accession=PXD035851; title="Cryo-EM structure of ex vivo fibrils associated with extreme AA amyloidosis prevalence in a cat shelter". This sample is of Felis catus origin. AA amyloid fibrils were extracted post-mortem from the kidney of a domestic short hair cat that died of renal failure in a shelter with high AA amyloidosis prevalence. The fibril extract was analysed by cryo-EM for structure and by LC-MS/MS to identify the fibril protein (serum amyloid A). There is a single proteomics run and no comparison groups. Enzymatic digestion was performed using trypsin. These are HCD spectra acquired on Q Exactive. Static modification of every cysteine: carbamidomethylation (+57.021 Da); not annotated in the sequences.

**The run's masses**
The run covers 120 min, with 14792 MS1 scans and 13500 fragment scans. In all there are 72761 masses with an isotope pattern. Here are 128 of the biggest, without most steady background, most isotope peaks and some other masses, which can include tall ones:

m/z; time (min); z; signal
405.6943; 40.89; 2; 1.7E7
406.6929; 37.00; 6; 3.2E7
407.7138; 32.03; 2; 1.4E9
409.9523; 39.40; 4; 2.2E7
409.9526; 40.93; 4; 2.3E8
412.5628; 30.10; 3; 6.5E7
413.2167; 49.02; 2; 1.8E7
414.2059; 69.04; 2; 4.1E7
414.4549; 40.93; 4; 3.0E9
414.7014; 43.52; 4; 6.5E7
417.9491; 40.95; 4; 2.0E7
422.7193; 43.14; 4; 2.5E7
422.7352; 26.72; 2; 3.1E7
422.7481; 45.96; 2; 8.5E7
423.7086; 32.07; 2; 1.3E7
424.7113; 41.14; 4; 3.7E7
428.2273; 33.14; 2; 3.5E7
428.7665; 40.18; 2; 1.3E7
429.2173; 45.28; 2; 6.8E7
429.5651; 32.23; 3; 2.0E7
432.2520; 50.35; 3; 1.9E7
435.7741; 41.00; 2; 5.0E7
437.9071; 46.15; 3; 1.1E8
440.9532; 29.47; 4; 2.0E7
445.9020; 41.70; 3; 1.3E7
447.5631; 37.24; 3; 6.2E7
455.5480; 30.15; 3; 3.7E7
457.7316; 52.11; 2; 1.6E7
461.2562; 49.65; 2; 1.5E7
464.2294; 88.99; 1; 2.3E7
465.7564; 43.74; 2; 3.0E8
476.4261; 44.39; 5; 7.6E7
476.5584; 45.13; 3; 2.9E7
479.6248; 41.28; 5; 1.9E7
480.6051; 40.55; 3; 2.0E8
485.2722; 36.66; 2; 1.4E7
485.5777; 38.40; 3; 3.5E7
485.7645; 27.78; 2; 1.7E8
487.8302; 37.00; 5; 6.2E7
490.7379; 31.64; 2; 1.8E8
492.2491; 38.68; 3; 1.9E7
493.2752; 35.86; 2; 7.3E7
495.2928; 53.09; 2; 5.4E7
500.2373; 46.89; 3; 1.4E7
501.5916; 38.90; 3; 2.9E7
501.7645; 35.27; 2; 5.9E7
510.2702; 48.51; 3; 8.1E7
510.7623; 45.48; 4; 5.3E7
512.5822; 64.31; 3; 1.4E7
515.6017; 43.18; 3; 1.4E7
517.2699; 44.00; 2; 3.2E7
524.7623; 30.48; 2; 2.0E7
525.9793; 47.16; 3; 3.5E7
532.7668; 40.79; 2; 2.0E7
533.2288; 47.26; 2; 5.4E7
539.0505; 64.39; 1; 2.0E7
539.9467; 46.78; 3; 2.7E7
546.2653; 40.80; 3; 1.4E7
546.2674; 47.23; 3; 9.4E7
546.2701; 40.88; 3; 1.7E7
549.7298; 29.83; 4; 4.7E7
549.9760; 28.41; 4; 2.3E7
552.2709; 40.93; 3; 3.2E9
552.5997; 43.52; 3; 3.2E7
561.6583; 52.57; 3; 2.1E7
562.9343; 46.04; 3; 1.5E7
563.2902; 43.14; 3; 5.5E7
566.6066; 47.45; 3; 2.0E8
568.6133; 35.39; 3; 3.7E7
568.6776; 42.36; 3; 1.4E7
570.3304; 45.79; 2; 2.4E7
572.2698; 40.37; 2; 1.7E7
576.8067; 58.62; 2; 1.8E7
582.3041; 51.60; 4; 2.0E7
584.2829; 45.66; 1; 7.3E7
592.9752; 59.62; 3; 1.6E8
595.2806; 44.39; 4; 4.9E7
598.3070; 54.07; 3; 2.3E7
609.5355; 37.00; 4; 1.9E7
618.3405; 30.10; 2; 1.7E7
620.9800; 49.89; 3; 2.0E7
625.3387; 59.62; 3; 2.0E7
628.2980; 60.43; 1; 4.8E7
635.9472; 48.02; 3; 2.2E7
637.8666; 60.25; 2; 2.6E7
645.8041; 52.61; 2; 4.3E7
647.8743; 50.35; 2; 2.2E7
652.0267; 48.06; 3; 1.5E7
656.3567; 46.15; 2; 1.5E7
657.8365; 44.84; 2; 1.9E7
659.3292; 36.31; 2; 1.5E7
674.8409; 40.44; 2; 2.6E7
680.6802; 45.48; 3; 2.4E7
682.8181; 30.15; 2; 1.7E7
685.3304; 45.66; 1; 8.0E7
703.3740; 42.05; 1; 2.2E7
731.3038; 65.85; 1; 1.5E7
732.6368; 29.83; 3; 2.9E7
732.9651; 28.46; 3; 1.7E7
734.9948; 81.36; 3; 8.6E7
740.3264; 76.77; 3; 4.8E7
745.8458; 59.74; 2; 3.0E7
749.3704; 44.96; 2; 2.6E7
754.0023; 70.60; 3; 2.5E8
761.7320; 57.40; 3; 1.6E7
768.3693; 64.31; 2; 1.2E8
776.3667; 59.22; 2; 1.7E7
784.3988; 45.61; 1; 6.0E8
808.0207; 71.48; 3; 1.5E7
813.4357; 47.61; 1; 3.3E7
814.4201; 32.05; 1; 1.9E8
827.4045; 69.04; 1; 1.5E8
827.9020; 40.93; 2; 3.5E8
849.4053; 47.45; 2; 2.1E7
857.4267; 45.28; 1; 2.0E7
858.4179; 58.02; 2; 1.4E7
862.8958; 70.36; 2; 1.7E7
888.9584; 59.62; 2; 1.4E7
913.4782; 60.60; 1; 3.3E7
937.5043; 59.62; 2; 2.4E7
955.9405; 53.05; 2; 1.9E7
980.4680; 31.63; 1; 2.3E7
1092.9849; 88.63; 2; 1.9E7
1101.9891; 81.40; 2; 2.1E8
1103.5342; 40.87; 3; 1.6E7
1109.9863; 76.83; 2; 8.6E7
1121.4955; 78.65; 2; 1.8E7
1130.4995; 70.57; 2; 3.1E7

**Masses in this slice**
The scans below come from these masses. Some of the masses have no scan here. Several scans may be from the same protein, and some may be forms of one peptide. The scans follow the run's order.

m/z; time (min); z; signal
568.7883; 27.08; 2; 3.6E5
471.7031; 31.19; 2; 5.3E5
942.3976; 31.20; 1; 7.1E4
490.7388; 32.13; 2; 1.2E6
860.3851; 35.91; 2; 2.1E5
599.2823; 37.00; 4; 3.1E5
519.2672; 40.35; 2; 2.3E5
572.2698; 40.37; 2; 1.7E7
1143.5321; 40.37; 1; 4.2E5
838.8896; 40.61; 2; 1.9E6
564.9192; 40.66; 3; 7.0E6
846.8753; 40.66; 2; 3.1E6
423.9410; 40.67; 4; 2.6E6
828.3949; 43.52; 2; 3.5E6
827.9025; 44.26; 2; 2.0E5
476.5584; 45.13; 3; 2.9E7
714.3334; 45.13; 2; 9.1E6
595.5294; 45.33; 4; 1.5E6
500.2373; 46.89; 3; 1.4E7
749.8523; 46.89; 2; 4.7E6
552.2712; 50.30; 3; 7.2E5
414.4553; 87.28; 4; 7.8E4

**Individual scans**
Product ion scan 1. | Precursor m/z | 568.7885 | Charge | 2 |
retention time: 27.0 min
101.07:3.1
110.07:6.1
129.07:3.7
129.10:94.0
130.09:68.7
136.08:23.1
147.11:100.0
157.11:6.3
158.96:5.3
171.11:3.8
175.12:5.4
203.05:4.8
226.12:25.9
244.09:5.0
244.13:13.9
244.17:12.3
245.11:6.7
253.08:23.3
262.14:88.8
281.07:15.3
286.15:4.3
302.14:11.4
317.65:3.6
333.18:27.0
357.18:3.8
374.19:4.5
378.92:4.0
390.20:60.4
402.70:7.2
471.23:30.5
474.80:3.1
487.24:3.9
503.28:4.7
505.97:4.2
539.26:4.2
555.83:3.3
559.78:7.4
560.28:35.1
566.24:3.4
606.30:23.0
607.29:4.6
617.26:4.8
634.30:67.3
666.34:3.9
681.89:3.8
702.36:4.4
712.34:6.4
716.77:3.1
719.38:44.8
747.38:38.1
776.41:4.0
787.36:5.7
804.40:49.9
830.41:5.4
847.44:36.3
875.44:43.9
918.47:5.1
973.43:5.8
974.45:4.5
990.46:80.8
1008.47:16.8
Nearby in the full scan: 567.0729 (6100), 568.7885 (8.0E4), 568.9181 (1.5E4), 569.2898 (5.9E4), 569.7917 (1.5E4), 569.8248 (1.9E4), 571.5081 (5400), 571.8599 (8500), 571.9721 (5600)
Peptide matches:
#1 REANYIGADK	0.99
Protein: Serum amyloid A protein (SAA1, P19707)
Explained peaks: 101.07 int GA-CO; 129.07 int GA; 129.10 y1-H2O; 130.09 y1-NH3; 136.08 imm. Y; 147.11 y1; 171.11 int IG; 244.09 int GAD; 244.13 y2-H2O; 245.11 y2-NH3; 262.14 y2; 286.15 b2; 317.65 b5++; 333.18 y3; 357.18 int IGAD; 374.19 b6++; 390.20 y4; 402.70 b7++; 471.23 b4; 503.28 y5; 559.78 precursor-H2O++; 560.28 precursor-NH3++; 617.26 b5-NH3; 634.30 b5; 719.38 a6; 747.38 b6; 804.40 b7; 847.44 a8; 875.44 b8; 973.43 b9-NH3; 990.46 b9

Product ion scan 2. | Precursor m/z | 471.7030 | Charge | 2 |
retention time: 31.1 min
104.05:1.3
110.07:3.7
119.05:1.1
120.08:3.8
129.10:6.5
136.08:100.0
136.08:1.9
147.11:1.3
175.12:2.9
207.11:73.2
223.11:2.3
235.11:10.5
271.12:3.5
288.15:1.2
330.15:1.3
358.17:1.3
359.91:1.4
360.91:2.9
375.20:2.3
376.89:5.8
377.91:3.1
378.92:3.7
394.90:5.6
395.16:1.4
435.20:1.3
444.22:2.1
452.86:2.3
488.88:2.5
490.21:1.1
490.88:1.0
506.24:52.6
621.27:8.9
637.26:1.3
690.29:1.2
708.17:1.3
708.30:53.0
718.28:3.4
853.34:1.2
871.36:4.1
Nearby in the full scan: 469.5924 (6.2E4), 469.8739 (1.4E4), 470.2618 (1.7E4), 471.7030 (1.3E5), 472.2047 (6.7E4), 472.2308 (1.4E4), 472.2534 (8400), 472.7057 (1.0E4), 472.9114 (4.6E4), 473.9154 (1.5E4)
Peptide matches:
#1 AYSDMREA	0.99
Protein: Serum amyloid A protein (SAA1, P19707)
Explained peaks: 104.05 imm. M; 136.08 imm. Y; 207.11 a2; 235.11 b2; 288.15 int MR; 358.17 y3-NH3; 375.20 y3; 490.21 int SDMR; 506.24 y4; 621.27 y5; 690.29 y6-H2O; 708.30 y6; 871.36 y7

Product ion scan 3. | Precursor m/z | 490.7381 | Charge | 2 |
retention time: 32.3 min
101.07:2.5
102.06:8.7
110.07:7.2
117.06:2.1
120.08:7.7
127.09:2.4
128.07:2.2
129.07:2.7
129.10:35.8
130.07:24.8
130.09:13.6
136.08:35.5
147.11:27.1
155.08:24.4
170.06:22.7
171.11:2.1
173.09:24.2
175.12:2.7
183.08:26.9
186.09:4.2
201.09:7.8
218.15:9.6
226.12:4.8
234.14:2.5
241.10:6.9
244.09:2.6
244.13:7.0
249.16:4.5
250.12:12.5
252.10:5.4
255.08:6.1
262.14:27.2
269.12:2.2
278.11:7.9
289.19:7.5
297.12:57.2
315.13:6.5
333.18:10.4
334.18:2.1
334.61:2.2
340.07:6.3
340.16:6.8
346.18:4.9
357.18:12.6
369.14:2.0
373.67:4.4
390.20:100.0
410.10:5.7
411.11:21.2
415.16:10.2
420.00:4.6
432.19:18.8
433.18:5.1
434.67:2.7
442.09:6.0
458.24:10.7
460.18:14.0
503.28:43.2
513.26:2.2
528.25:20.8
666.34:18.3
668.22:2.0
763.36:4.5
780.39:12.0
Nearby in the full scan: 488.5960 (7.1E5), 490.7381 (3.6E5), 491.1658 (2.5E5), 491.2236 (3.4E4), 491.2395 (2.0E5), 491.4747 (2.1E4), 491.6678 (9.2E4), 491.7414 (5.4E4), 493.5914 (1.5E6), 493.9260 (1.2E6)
Compared with scan 1, this peptide measures about 156.10 Da lighter. The peaks in common include that scan's y1, y2, y3, y4 and y5. Moved by the same mass: scan 1's b4 to 315.13 (b3 here).
Peptide matches:
#1 EANYIGADK	0.99
Protein: Serum amyloid A protein (SAA1, P19707)
Explained peaks: 101.07 int GA-CO; 102.06 a1; 129.07 int GA; 129.10 y1-H2O; 130.09 y1-NH3; 136.08 imm. Y; 147.11 y1; 171.11 int IG; 173.09 a2; 183.08 b2-H2O; 186.09 int AN; 201.09 b2; 244.09 int GAD; 244.13 y2-H2O; 250.12 int NY-CO; 262.14 y2; 278.11 int NY; 297.12 b3-H2O; 315.13 b3; 333.18 y3; 334.18 int YIG; 390.20 y4; 460.18 b4-H2O; 503.28 y5; 666.34 y6; 763.36 y7-NH3; 780.39 y7

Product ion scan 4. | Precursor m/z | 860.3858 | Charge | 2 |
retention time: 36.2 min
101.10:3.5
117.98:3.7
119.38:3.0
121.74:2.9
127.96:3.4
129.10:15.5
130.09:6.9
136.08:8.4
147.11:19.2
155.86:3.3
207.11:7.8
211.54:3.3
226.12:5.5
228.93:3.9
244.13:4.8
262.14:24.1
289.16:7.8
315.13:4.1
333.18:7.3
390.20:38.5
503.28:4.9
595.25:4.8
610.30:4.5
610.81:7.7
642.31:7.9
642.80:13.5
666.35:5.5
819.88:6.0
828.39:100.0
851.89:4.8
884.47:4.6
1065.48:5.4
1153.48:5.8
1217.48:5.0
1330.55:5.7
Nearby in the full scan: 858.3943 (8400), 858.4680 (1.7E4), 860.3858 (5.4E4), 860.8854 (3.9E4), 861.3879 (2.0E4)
Relative to scan 1, this peptide measures about 583.19 Da heavier. The peaks in common include scan 1's y1, y2, y3, y4 and y5. Moved by the same mass: that scan's b5 to 1217.48 (b10 here), b6 to 1330.55 (b11 here).
Peptide matches:
#1 AYSDM(+15.99)REANYIGADK	0.99
Protein: Serum amyloid A protein (SAA1, P19707)
Explained peaks: 129.10 y1-H2O; 130.09 y1-NH3; 136.08 imm. Y; 147.11 y1; 207.11 a2; 244.13 y2-H2O; 262.14 y2; 333.18 y3; 390.20 y4; 503.28 y5; 610.30 y11-CH4SO++; 642.31 y11++; 666.35 y6; 828.39 precursor-CH4SO++; 851.89 precursor-NH3++; 1217.48 b10; 1330.55 b11

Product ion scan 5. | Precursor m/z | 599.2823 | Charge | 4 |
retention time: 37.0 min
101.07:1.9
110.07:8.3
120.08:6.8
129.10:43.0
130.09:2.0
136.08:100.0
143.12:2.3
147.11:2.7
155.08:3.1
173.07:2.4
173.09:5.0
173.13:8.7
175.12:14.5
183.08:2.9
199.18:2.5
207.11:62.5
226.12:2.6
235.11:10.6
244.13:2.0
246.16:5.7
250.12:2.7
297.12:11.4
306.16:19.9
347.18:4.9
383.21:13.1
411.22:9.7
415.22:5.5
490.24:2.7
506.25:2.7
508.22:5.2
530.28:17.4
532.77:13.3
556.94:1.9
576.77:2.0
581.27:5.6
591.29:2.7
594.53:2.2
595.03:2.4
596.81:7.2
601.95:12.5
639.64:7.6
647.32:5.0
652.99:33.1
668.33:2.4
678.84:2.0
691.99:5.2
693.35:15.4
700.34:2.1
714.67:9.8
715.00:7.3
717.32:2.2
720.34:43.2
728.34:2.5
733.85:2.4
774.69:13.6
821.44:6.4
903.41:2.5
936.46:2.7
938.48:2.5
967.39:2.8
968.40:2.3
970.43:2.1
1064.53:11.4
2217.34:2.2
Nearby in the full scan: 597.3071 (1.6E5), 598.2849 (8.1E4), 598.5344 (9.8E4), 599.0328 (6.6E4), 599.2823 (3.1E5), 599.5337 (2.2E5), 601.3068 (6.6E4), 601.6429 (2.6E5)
Relative to scan 4, the neutral mass is about 674.34 Da heavier. Shifted by that mass: scan 4's y1 to 821.44 (y6 here), y2 to 936.46 (y7 here), y4 to 1064.53 (y9 here).
Peptide matches:
#1 AYSDM(+15.99)REANYIGADKYFHAR	0.90
Protein: Serum amyloid A protein (SAA1, P19707)
Explained peaks: 110.07 imm. H; 120.08 imm. F; 136.08 imm. Y; 175.12 y1; 207.11 a2; 235.11 b2; 244.13 int DK; 246.16 y2; 347.18 y5++; 383.21 y3; 411.22 y6++; 530.28 y4; 532.77 y9++; 595.03 precursor-NH3++++; 693.35 y5; 821.44 y6; 936.46 y7; 1064.53 y9

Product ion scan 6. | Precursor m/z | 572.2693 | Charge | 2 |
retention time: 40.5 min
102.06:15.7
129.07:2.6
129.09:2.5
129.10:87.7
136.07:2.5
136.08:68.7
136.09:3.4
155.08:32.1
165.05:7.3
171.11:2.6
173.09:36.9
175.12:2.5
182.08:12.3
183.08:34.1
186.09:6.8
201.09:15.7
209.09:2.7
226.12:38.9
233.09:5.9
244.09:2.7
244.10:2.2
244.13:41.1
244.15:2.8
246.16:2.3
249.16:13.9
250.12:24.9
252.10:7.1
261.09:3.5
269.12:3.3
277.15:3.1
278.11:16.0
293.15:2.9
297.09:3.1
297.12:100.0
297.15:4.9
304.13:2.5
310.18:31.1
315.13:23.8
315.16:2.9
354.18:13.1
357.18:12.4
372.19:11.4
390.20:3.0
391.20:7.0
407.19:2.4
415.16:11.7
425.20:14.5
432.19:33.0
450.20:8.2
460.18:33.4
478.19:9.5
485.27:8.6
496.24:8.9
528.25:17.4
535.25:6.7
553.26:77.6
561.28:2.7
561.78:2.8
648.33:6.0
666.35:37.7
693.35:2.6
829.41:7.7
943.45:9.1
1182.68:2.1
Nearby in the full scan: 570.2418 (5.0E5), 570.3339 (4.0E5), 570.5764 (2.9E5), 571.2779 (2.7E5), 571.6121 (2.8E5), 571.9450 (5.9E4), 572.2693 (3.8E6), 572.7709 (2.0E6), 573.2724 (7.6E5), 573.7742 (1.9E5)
Compared with scan 3, the neutral mass is about 163.06 Da heavier. The peaks in common include that scan's b2 and b3. Shifted by that mass: scan 3's y1 to 310.18 (y2 here), y2 to 425.20 (y3 here), y3 to 496.24 (y4 here), y4 to 553.26 (y5 here), y5 to 666.35 (y6 here).
Peptide matches:
#1 EANYIGADKY	0.99
Protein: Serum amyloid A protein (SAA1, P19707)
Explained peaks: 102.06 a1; 129.07 int GA; 136.08 imm. Y; 171.11 int IG; 173.09 a2; 182.08 y1; 183.08 b2-H2O; 186.09 int AN; 201.09 b2; 244.09 int GAD; 244.13 int DK; 249.16 int YI-CO; 250.12 int NY-CO; 277.15 int YI; 278.11 int NY; 293.15 y2-NH3; 297.12 b3-H2O; 310.18 y2; 315.13 b3; 315.16 int ADK; 357.18 int IGAD; 372.19 int GADK; 391.20 int NYI; 407.19 y3-H2O; 425.20 y3; 450.20 a4; 460.18 b4-H2O; 478.19 b4; 496.24 y4; 535.25 y5-H2O; 553.26 y5; 648.33 y6-H2O; 666.35 y6; 829.41 y7; 943.45 y8

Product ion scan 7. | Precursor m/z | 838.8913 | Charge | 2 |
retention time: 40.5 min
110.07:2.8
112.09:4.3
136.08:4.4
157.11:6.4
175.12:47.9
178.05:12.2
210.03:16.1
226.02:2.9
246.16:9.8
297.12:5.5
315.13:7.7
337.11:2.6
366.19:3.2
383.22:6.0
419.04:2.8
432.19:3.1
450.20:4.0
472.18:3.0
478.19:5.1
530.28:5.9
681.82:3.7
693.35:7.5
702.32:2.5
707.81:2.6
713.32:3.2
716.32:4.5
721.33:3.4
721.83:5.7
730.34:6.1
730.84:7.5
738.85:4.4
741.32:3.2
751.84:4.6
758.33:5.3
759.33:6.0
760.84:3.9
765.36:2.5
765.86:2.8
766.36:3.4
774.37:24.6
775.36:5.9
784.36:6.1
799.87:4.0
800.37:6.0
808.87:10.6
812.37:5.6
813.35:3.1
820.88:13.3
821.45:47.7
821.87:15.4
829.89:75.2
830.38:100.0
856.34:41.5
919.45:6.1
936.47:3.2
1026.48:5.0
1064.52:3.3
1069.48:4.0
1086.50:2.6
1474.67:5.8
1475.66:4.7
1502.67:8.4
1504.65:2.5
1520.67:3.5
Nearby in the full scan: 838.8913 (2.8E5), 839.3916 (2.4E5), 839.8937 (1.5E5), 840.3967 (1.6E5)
Peptide matches: no peptide assigned

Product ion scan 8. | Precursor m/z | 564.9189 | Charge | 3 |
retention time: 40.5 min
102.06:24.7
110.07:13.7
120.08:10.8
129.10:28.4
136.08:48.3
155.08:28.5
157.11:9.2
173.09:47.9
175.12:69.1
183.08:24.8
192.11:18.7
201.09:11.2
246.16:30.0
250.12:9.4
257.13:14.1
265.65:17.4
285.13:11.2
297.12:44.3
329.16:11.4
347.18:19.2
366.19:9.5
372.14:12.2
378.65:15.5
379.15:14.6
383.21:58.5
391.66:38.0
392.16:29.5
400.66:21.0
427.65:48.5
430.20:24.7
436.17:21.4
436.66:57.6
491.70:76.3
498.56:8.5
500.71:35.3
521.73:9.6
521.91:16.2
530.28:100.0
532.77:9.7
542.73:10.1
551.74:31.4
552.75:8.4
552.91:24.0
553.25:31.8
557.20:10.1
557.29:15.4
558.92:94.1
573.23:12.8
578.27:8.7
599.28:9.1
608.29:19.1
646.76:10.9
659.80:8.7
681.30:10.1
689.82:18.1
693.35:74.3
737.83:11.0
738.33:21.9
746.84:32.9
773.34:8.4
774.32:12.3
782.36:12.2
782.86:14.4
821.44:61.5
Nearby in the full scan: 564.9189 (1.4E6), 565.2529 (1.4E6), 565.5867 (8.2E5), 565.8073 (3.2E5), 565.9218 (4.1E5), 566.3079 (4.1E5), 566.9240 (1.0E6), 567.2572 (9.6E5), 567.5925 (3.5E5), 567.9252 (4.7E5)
Compared with scan 5, this peptide measures about 701.37 Da lighter. Recurring here: scan 5's y1, y2, y3, y4, y5, y5++ and y6.
Peptide matches:
#1 EANYIGADKYFHAR, carrying a calcium ion in place of two protons (+37.947 Da) at an undetermined site	0.90
Protein: Serum amyloid A protein (SAA1, P19707)
Explained peaks: 102.06 a1; 110.07 imm. H; 120.08 imm. F; 136.08 imm. Y; 157.11 y1-H2O; 173.09 a2; 175.12 y1; 183.08 b2-H2O; 192.11 y3++; 201.09 b2; 246.16 y2; 265.65 y4++; 285.13 int FH; 297.12 b3-H2O; 347.18 y5++; 366.19 y3-NH3; 383.21 y3; 491.70 b9-H2O++; 500.71 b9++; 521.91 y13+++; 530.28 y4; 542.73 y9-H2O++; 551.74 y9++; 558.92 precursor-H2O+++; 573.23 b10-H2O++; 599.28 y10-H2O++; 608.29 y10++; 646.76 b11-H2O++; 681.30 y11-NH3++; 689.82 y11++; 693.35 y5; 737.83 y12-H2O++; 738.33 y12-NH3++; 746.84 y12++; 773.34 y13-H2O++; 782.36 y13++; 782.86 y13++ M+1; 821.44 y6

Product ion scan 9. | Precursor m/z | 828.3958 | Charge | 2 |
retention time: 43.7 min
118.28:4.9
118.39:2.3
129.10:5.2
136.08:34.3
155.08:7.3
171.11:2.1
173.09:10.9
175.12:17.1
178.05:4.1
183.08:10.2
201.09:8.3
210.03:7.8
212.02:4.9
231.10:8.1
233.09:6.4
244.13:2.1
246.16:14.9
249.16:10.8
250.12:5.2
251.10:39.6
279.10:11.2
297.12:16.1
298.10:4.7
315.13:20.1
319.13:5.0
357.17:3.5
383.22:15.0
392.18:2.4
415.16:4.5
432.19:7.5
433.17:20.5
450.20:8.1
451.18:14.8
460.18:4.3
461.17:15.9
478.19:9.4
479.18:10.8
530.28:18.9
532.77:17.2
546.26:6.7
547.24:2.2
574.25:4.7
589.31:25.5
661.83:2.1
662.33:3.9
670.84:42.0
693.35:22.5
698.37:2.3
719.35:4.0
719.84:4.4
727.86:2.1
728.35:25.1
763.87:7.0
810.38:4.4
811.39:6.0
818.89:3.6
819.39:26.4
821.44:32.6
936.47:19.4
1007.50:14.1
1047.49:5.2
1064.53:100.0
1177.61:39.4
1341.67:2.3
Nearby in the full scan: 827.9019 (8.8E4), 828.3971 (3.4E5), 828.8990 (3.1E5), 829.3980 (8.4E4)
Compared with scan 8, the neutral mass is about 36.96 Da lighter. Shared peaks include that scan's b2, y1, y2, y3, y4, y5 and y6. Moved by the same mass, divided by the ion's charge: that scan's y12++ to 728.35, y13++ to 763.87.
Peptide matches:
#1 EAN(+0.98)YIGADKYFHAR	0.55
#2 something unlisted	0.45
Protein: Serum amyloid A protein (SAA1, P19707), if the peptide is right
Explained peaks: 136.08 imm. Y; 171.11 int IG; 173.09 a2; 175.12 y1; 183.08 b2-H2O; 201.09 b2; 244.13 int DK; 246.16 y2; 251.10 int N(+0.98)Y-CO; 279.10 int N(+0.98)Y; 298.10 b3-H2O; 357.17 int IGAD; 383.22 y3; 392.18 int N(+0.98)YI; 451.18 a4; 461.17 b4-H2O; 479.18 b4; 530.28 y4; 532.77 y9++; 574.25 b5-H2O; 589.31 y10++; 661.83 y11-H2O++; 670.84 y11++; 693.35 y5; 719.35 y12-H2O++; 719.84 y12-NH3++; 728.35 y12++; 763.87 y13++; 819.39 precursor-H2O++; 821.44 y6; 936.47 y7; 1007.50 y8; 1047.49 y9-NH3; 1064.53 y9; 1177.61 y10

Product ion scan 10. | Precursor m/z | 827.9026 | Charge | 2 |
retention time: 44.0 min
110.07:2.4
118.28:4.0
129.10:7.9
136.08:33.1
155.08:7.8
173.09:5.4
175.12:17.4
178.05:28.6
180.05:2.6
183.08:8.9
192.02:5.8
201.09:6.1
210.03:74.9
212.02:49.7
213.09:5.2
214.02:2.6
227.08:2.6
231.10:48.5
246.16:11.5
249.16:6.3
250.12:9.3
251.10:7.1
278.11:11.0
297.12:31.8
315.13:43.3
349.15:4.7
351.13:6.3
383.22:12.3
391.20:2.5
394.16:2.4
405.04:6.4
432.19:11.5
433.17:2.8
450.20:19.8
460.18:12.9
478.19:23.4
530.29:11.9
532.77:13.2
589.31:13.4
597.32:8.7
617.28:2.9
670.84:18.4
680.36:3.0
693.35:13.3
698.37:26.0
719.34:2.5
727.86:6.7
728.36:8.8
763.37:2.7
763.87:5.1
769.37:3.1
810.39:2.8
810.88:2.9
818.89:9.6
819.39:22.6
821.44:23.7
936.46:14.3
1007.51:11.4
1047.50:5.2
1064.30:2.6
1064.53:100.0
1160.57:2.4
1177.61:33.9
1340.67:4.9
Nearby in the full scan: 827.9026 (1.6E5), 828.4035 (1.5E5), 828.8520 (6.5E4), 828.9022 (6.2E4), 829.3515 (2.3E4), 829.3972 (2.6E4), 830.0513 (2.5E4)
Relative to scan 8, this peptide measures about 37.94 Da lighter. Recurring here: that scan's b2, y1, y2, y3, y4, y5 and y6. Moved by the same mass, divided by the ion's charge: that scan's y9++ to 532.77, y10++ to 589.31, y11++ to 670.84, y12++ to 727.86.
Peptide matches:
#1 EANYIGADKYFHAR	0.99
Protein: Serum amyloid A protein (SAA1, P19707)
Explained peaks: 110.07 imm. H; 136.08 imm. Y; 173.09 a2; 175.12 y1; 183.08 b2-H2O; 201.09 b2; 246.16 y2; 250.12 int NY-CO; 278.11 int NY; 297.12 b3-H2O; 315.13 b3; 383.22 y3; 391.20 int NYI; 450.20 a4; 460.18 b4-H2O; 478.19 b4; 530.29 y4; 532.77 y9++; 589.31 y10++; 670.84 y11++; 693.35 y5; 719.34 b7; 727.86 y12++; 728.36 y12++ M+1; 818.89 precursor-H2O++; 819.39 precursor-NH3++; 821.44 y6; 936.46 y7; 1007.51 y8; 1047.50 y9-NH3; 1064.53 y9; 1177.61 y10; 1340.67 y11

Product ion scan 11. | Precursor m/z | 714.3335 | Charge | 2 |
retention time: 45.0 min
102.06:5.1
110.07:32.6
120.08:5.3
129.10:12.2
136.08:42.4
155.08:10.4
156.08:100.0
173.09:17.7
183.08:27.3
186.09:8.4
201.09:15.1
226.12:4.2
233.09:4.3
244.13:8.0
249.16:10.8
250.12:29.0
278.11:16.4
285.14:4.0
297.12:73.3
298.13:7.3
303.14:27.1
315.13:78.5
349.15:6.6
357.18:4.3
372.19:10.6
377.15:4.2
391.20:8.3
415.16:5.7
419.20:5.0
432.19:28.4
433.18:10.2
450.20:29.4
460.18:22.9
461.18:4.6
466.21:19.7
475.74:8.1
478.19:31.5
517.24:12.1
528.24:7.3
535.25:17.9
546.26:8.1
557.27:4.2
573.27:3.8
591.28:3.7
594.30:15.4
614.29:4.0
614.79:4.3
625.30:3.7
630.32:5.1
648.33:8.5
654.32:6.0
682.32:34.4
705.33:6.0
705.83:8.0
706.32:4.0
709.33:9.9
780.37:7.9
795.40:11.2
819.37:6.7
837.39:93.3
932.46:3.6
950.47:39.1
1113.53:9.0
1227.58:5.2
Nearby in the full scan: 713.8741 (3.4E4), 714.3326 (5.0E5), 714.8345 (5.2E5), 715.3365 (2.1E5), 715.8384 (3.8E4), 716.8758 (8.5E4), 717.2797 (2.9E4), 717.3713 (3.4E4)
Relative to scan 10, this peptide measures about 227.14 Da lighter. The peaks in common include scan 10's b2, b3 and b4. Moved by the same mass: scan 10's y3 to 156.08 (y1 here), y4 to 303.14 (y2 here), y5 to 466.21 (y3 here), y6 to 594.30 (y4 here), y7 to 709.33 (y5 here).
Peptide matches:
#1 EANYIGADKYFH	0.99
Protein: Serum amyloid A protein (SAA1, P19707)
Explained peaks: 102.06 a1; 110.07 imm. H; 120.08 imm. F; 136.08 imm. Y; 156.08 y1; 173.09 a2; 183.08 b2-H2O; 186.09 int AN; 201.09 b2; 244.13 int DK; 250.12 int NY-CO; 278.11 int NY; 285.14 y2-H2O; 297.12 b3-H2O; 303.14 y2; 315.13 b3; 349.15 int ANY; 357.18 int IGAD; 372.19 int GADK; 391.20 int NYI; 419.20 y7++; 450.20 a4; 460.18 b4-H2O; 466.21 y3; 475.74 y8++; 478.19 b4; 557.27 y9++; 573.27 b5-H2O; 591.28 b5; 594.30 y4; 614.29 y10++; 614.79 y10++ M+1; 705.33 precursor-H2O++; 705.83 precursor-H2O++ M+1; 709.33 y5; 780.37 y6; 819.37 y7-H2O; 837.39 y7; 932.46 y8-H2O; 950.47 y8; 1113.53 y9; 1227.58 y10

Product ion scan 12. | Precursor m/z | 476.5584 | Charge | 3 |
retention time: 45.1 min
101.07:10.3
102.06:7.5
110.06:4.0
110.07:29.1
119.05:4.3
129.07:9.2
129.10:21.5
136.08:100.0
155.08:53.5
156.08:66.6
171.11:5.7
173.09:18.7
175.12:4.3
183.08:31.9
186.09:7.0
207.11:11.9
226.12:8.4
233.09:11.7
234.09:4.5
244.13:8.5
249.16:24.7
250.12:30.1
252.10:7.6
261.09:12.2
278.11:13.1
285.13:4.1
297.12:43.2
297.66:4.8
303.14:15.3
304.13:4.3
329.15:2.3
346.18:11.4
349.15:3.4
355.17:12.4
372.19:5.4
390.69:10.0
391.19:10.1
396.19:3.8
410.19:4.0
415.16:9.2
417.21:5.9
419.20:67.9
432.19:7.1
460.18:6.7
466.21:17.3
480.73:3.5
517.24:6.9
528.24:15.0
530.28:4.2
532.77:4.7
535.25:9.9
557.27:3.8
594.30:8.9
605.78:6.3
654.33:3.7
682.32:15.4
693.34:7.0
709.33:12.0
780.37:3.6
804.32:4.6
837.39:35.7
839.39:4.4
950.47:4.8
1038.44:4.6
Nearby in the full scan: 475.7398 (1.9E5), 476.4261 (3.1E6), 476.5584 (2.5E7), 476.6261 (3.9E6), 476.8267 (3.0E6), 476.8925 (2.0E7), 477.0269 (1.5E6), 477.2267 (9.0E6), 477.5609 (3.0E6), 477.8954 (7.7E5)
Same neutral mass as scan 11, in a different charge state and at about the same time. Recurring here: scan 11's y3, y4, y5, y6, y7, y7++, y8 and y9++.
Peptide matches:
#1 EANYIGADKYFH	0.99
Protein: Serum amyloid A protein (SAA1, P19707)
Explained peaks: 101.07 int GA-CO; 102.06 a1; 110.07 imm. H; 129.07 int GA; 136.08 imm. Y; 156.08 y1; 171.11 int IG; 173.09 a2; 183.08 b2-H2O; 186.09 int AN; 244.13 int DK; 250.12 int NY-CO; 278.11 int NY; 285.13 y2-H2O; 297.12 b3-H2O; 297.66 y4++; 303.14 y2; 355.17 y5++; 372.19 int GADK; 390.69 y6++; 391.19 y6++ M+1; 410.19 y7-H2O++; 419.20 y7++; 460.18 b4-H2O; 466.21 y3; 557.27 y9++; 594.30 y4; 605.78 y10-NH3++; 709.33 y5; 780.37 y6; 837.39 y7; 950.47 y8

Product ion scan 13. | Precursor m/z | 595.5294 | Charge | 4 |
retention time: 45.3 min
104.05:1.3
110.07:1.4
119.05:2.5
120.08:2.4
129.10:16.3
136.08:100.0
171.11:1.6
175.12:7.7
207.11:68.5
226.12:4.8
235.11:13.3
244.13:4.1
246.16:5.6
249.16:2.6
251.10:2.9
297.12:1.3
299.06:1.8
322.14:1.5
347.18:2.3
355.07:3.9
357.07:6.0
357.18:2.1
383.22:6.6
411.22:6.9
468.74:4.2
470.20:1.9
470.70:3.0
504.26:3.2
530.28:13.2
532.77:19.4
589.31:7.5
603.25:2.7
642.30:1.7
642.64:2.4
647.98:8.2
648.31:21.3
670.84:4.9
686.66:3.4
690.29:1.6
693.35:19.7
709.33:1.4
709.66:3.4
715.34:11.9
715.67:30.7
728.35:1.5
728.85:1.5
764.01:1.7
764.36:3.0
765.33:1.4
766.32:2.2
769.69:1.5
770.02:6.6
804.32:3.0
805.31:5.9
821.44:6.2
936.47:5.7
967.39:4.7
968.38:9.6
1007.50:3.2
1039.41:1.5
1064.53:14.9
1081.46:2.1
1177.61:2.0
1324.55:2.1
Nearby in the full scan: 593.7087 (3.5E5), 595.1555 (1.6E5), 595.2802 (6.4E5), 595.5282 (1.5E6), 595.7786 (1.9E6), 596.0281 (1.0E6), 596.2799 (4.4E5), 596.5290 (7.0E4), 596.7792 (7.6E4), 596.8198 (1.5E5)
Relative to scan 5, the neutral mass is about 15.01 Da lighter. The peaks in common include that scan's y4, y5, y5++, y6, y6++, y7, y9 and y9++.
Peptide matches:
#1 AYSDMREAN(+0.98)YIGADKYFHAR	0.80
#2 AYSDMREANYIGADKYFHAR at M+1	0.10
Protein: Serum amyloid A protein (SAA1, P19707)
Explained peaks for the first candidate: 104.05 imm. M; 110.07 imm. H; 120.08 imm. F; 136.08 imm. Y; 171.11 int IG; 175.12 y1; 207.11 a2; 235.11 b2; 244.13 int DK; 246.16 y2; 251.10 int YS; 322.14 b3; 347.18 y5++; 357.18 int IGAD; 383.22 y3; 411.22 y6++; 468.74 y7++; 504.26 y8++; 530.28 y4; 532.77 y9++; 589.31 y10++; 648.31 y16+++; 670.84 y11++; 686.66 y17+++; 693.35 y5; 715.67 y18+++; 728.35 y12++; 728.85 y12++ M+1; 770.02 y19+++; 821.44 y6; 936.47 y7; 1007.50 y8; 1039.41 b9; 1064.53 y9; 1177.61 y10

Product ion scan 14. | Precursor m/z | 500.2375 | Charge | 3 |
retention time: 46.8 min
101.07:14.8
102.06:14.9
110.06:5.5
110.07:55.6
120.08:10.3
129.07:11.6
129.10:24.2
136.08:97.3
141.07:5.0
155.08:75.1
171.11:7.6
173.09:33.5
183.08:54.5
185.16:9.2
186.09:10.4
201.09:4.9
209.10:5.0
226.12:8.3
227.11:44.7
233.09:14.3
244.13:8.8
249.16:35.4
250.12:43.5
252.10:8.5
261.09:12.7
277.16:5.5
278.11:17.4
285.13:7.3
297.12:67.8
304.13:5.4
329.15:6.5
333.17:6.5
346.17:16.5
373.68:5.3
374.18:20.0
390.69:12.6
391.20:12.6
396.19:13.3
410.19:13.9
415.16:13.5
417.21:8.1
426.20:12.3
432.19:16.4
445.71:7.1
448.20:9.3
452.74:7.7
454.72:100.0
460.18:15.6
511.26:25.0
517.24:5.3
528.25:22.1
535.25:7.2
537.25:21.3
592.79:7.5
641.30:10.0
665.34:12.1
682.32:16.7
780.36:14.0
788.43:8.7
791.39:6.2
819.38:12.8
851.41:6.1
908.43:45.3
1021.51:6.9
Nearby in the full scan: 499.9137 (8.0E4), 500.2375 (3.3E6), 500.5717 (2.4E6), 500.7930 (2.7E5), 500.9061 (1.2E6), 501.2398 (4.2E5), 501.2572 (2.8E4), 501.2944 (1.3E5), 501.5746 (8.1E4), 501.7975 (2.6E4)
Compared with scan 12, the neutral mass is about 71.04 Da heavier. Moved by the same mass, divided by the ion's charge: that scan's y1 to 227.11 (y2 here), y2 to 374.18 (y3 here), y3 to 537.25 (y4 here), y4 to 665.34 (y5 here), y4++ to 333.17 (y5++ here).
Peptide matches:
#1 EANYIGADKYFHA	0.99
Protein: Serum amyloid A protein (SAA1, P19707)
Explained peaks: 101.07 int GA-CO; 102.06 a1; 110.07 imm. H; 120.08 imm. F; 129.07 int GA; 136.08 imm. Y; 171.11 int IG; 173.09 a2; 183.08 b2-H2O; 186.09 int AN; 201.09 b2; 209.10 y2-H2O; 227.11 y2; 244.13 int DK; 249.16 int YI-CO; 250.12 int NY-CO; 277.16 int YI; 278.11 int NY; 285.13 int FH; 297.12 b3-H2O; 333.17 y5++; 374.18 y3; 390.69 y6++; 391.20 int NYI; 426.20 y7++; 445.71 y8-H2O++; 448.20 int YFH; 454.72 y8++; 460.18 b4-H2O; 511.26 y9++; 537.25 y4; 592.79 y10++; 641.30 y11-NH3++; 665.34 y5; 780.36 y6; 851.41 y7; 908.43 y8; 1021.51 y9

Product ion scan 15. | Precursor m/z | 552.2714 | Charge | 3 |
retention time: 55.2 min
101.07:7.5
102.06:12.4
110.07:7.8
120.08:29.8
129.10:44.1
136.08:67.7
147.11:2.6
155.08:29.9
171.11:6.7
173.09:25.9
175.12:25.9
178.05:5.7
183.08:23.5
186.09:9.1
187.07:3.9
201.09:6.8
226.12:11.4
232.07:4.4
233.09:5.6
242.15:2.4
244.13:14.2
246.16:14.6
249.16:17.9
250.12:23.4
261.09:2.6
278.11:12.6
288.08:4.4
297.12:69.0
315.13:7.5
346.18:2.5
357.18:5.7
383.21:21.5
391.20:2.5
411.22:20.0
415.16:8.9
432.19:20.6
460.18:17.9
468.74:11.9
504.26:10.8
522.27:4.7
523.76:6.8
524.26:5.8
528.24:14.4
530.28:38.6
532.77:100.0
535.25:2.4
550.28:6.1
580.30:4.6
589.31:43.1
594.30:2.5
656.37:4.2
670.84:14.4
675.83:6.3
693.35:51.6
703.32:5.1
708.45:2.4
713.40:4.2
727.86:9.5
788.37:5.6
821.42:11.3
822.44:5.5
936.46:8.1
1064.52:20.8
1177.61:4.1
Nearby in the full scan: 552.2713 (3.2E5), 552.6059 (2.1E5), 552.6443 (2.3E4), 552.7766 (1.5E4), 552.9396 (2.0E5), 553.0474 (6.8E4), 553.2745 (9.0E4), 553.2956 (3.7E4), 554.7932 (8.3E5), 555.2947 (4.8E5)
Same neutral mass as scan 10, at another charge, but 11 min later. Shared peaks include scan 10's y5, y7, y9, y9++, y10, y10++, y11++ and y12++.
Peptide matches:
#1 EANYIGADKYFHAR	0.99
Protein: Serum amyloid A protein (SAA1, P19707)
Explained peaks: 102.06 a1; 110.07 imm. H; 120.08 imm. F; 136.08 imm. Y; 171.11 int IG; 173.09 a2; 175.12 y1; 183.08 b2-H2O; 186.09 int AN; 187.07 int AD; 201.09 b2; 242.15 int IGA; 244.13 int DK; 246.16 y2; 250.12 int NY-CO; 278.11 int NY; 297.12 b3-H2O; 315.13 b3; 357.18 int IGAD; 383.21 y3; 391.20 int NYI; 411.22 y6++; 460.18 b4-H2O; 468.74 y7++; 504.26 y8++; 523.76 y9-H2O++; 524.26 y9-NH3++; 530.28 y4; 532.77 y9++; 580.30 y10-H2O++; 589.31 y10++; 670.84 y11++; 693.35 y5; 727.86 y12++; 936.46 y7; 1064.52 y9; 1177.61 y10

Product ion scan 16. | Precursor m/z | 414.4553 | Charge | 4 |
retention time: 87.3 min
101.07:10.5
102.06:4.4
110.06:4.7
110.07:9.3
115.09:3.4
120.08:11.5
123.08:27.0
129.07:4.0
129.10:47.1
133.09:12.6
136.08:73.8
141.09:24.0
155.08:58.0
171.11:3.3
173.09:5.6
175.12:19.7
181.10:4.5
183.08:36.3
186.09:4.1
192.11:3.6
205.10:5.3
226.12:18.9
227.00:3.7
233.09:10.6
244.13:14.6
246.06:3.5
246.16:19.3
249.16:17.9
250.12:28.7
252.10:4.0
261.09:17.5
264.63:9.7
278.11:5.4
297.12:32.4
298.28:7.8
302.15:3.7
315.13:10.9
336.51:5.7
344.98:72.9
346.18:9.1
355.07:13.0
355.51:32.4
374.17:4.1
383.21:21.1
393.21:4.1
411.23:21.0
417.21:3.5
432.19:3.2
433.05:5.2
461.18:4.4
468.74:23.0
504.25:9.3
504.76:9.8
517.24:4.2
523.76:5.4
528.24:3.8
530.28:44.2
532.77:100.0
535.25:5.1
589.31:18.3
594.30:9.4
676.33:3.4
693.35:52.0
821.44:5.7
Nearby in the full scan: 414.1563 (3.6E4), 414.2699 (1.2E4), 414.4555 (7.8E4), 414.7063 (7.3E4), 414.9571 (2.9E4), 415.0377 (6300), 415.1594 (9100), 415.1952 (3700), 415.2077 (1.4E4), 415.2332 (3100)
The same neutral mass as scan 15, in a different charge state, but 32 min later. The peaks in common include that scan's y3, y4, y5, y6++, y7++, y8++, y9++ and y10++.
Peptide matches:
#1 EANYIGADKYFHAR	0.99
Protein: Serum amyloid A protein (SAA1, P19707)
Explained peaks: 101.07 int GA-CO; 102.06 a1; 110.07 imm. H; 120.08 imm. F; 129.07 int GA; 136.08 imm. Y; 171.11 int IG; 173.09 a2; 175.12 y1; 183.08 b2-H2O; 186.09 int AN; 192.11 y3++; 244.13 int DK; 246.16 y2; 250.12 int NY-CO; 278.11 int NY; 297.12 b3-H2O; 315.13 b3; 336.51 y8+++; 355.51 y9+++; 383.21 y3; 393.21 y10+++; 411.23 y6++; 468.74 y7++; 504.25 y8++; 504.76 y8++ M+1; 523.76 y9-H2O++; 530.28 y4; 532.77 y9++; 589.31 y10++; 676.33 y5-NH3; 693.35 y5; 821.44 y6

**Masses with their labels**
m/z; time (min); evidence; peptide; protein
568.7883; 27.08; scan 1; REANYIGADK; SAA1
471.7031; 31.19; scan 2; AYSDMREA; SAA1
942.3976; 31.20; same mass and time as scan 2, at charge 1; AYSDMREA; SAA1
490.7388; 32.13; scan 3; EANYIGADK; SAA1
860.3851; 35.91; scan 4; AYSDM(+15.99)REANYIGADK; SAA1
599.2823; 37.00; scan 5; AYSDM(+15.99)REANYIGADKYFHAR; SAA1
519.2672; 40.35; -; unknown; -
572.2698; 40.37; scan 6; EANYIGADKY; SAA1
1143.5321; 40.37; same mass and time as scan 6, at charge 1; EANYIGADKY; SAA1
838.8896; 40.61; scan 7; unknown; -
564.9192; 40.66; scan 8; EANYIGADKYFHAR with a calcium ion in place of two protons (+37.947 Da); the site is not settled; SAA1
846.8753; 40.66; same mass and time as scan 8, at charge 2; EANYIGADKYFHAR with a calcium ion in place of two protons (+37.947 Da); the site is not settled; SAA1
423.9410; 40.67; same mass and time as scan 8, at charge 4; EANYIGADKYFHAR with a calcium ion in place of two protons (+37.947 Da) (unlocalised); SAA1
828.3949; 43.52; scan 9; EAN(+0.98)YIGADKYFHAR (uncertain); SAA1, if the peptide is right
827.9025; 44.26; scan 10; EANYIGADKYFHAR; SAA1
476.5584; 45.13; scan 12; EANYIGADKYFH; SAA1
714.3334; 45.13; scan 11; EANYIGADKYFH; SAA1
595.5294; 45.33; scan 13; AYSDMREAN(+0.98)YIGADKYFHAR (uncertain); SAA1
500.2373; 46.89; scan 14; EANYIGADKYFHA; SAA1
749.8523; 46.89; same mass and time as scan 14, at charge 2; EANYIGADKYFHA; SAA1
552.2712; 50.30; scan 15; EANYIGADKYFHAR; SAA1
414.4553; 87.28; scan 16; EANYIGADKYFHAR; SAA1

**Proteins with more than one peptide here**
- Scans 1, 2, 3, 4, 5, 6, 8, 10, 11, 12, 13, 14, 15 and 16: 9 peptides of Serum amyloid A protein (SAA1, P19707). These scans cover residues 37-56 of its 129 residues. Scan 9 may belong here too.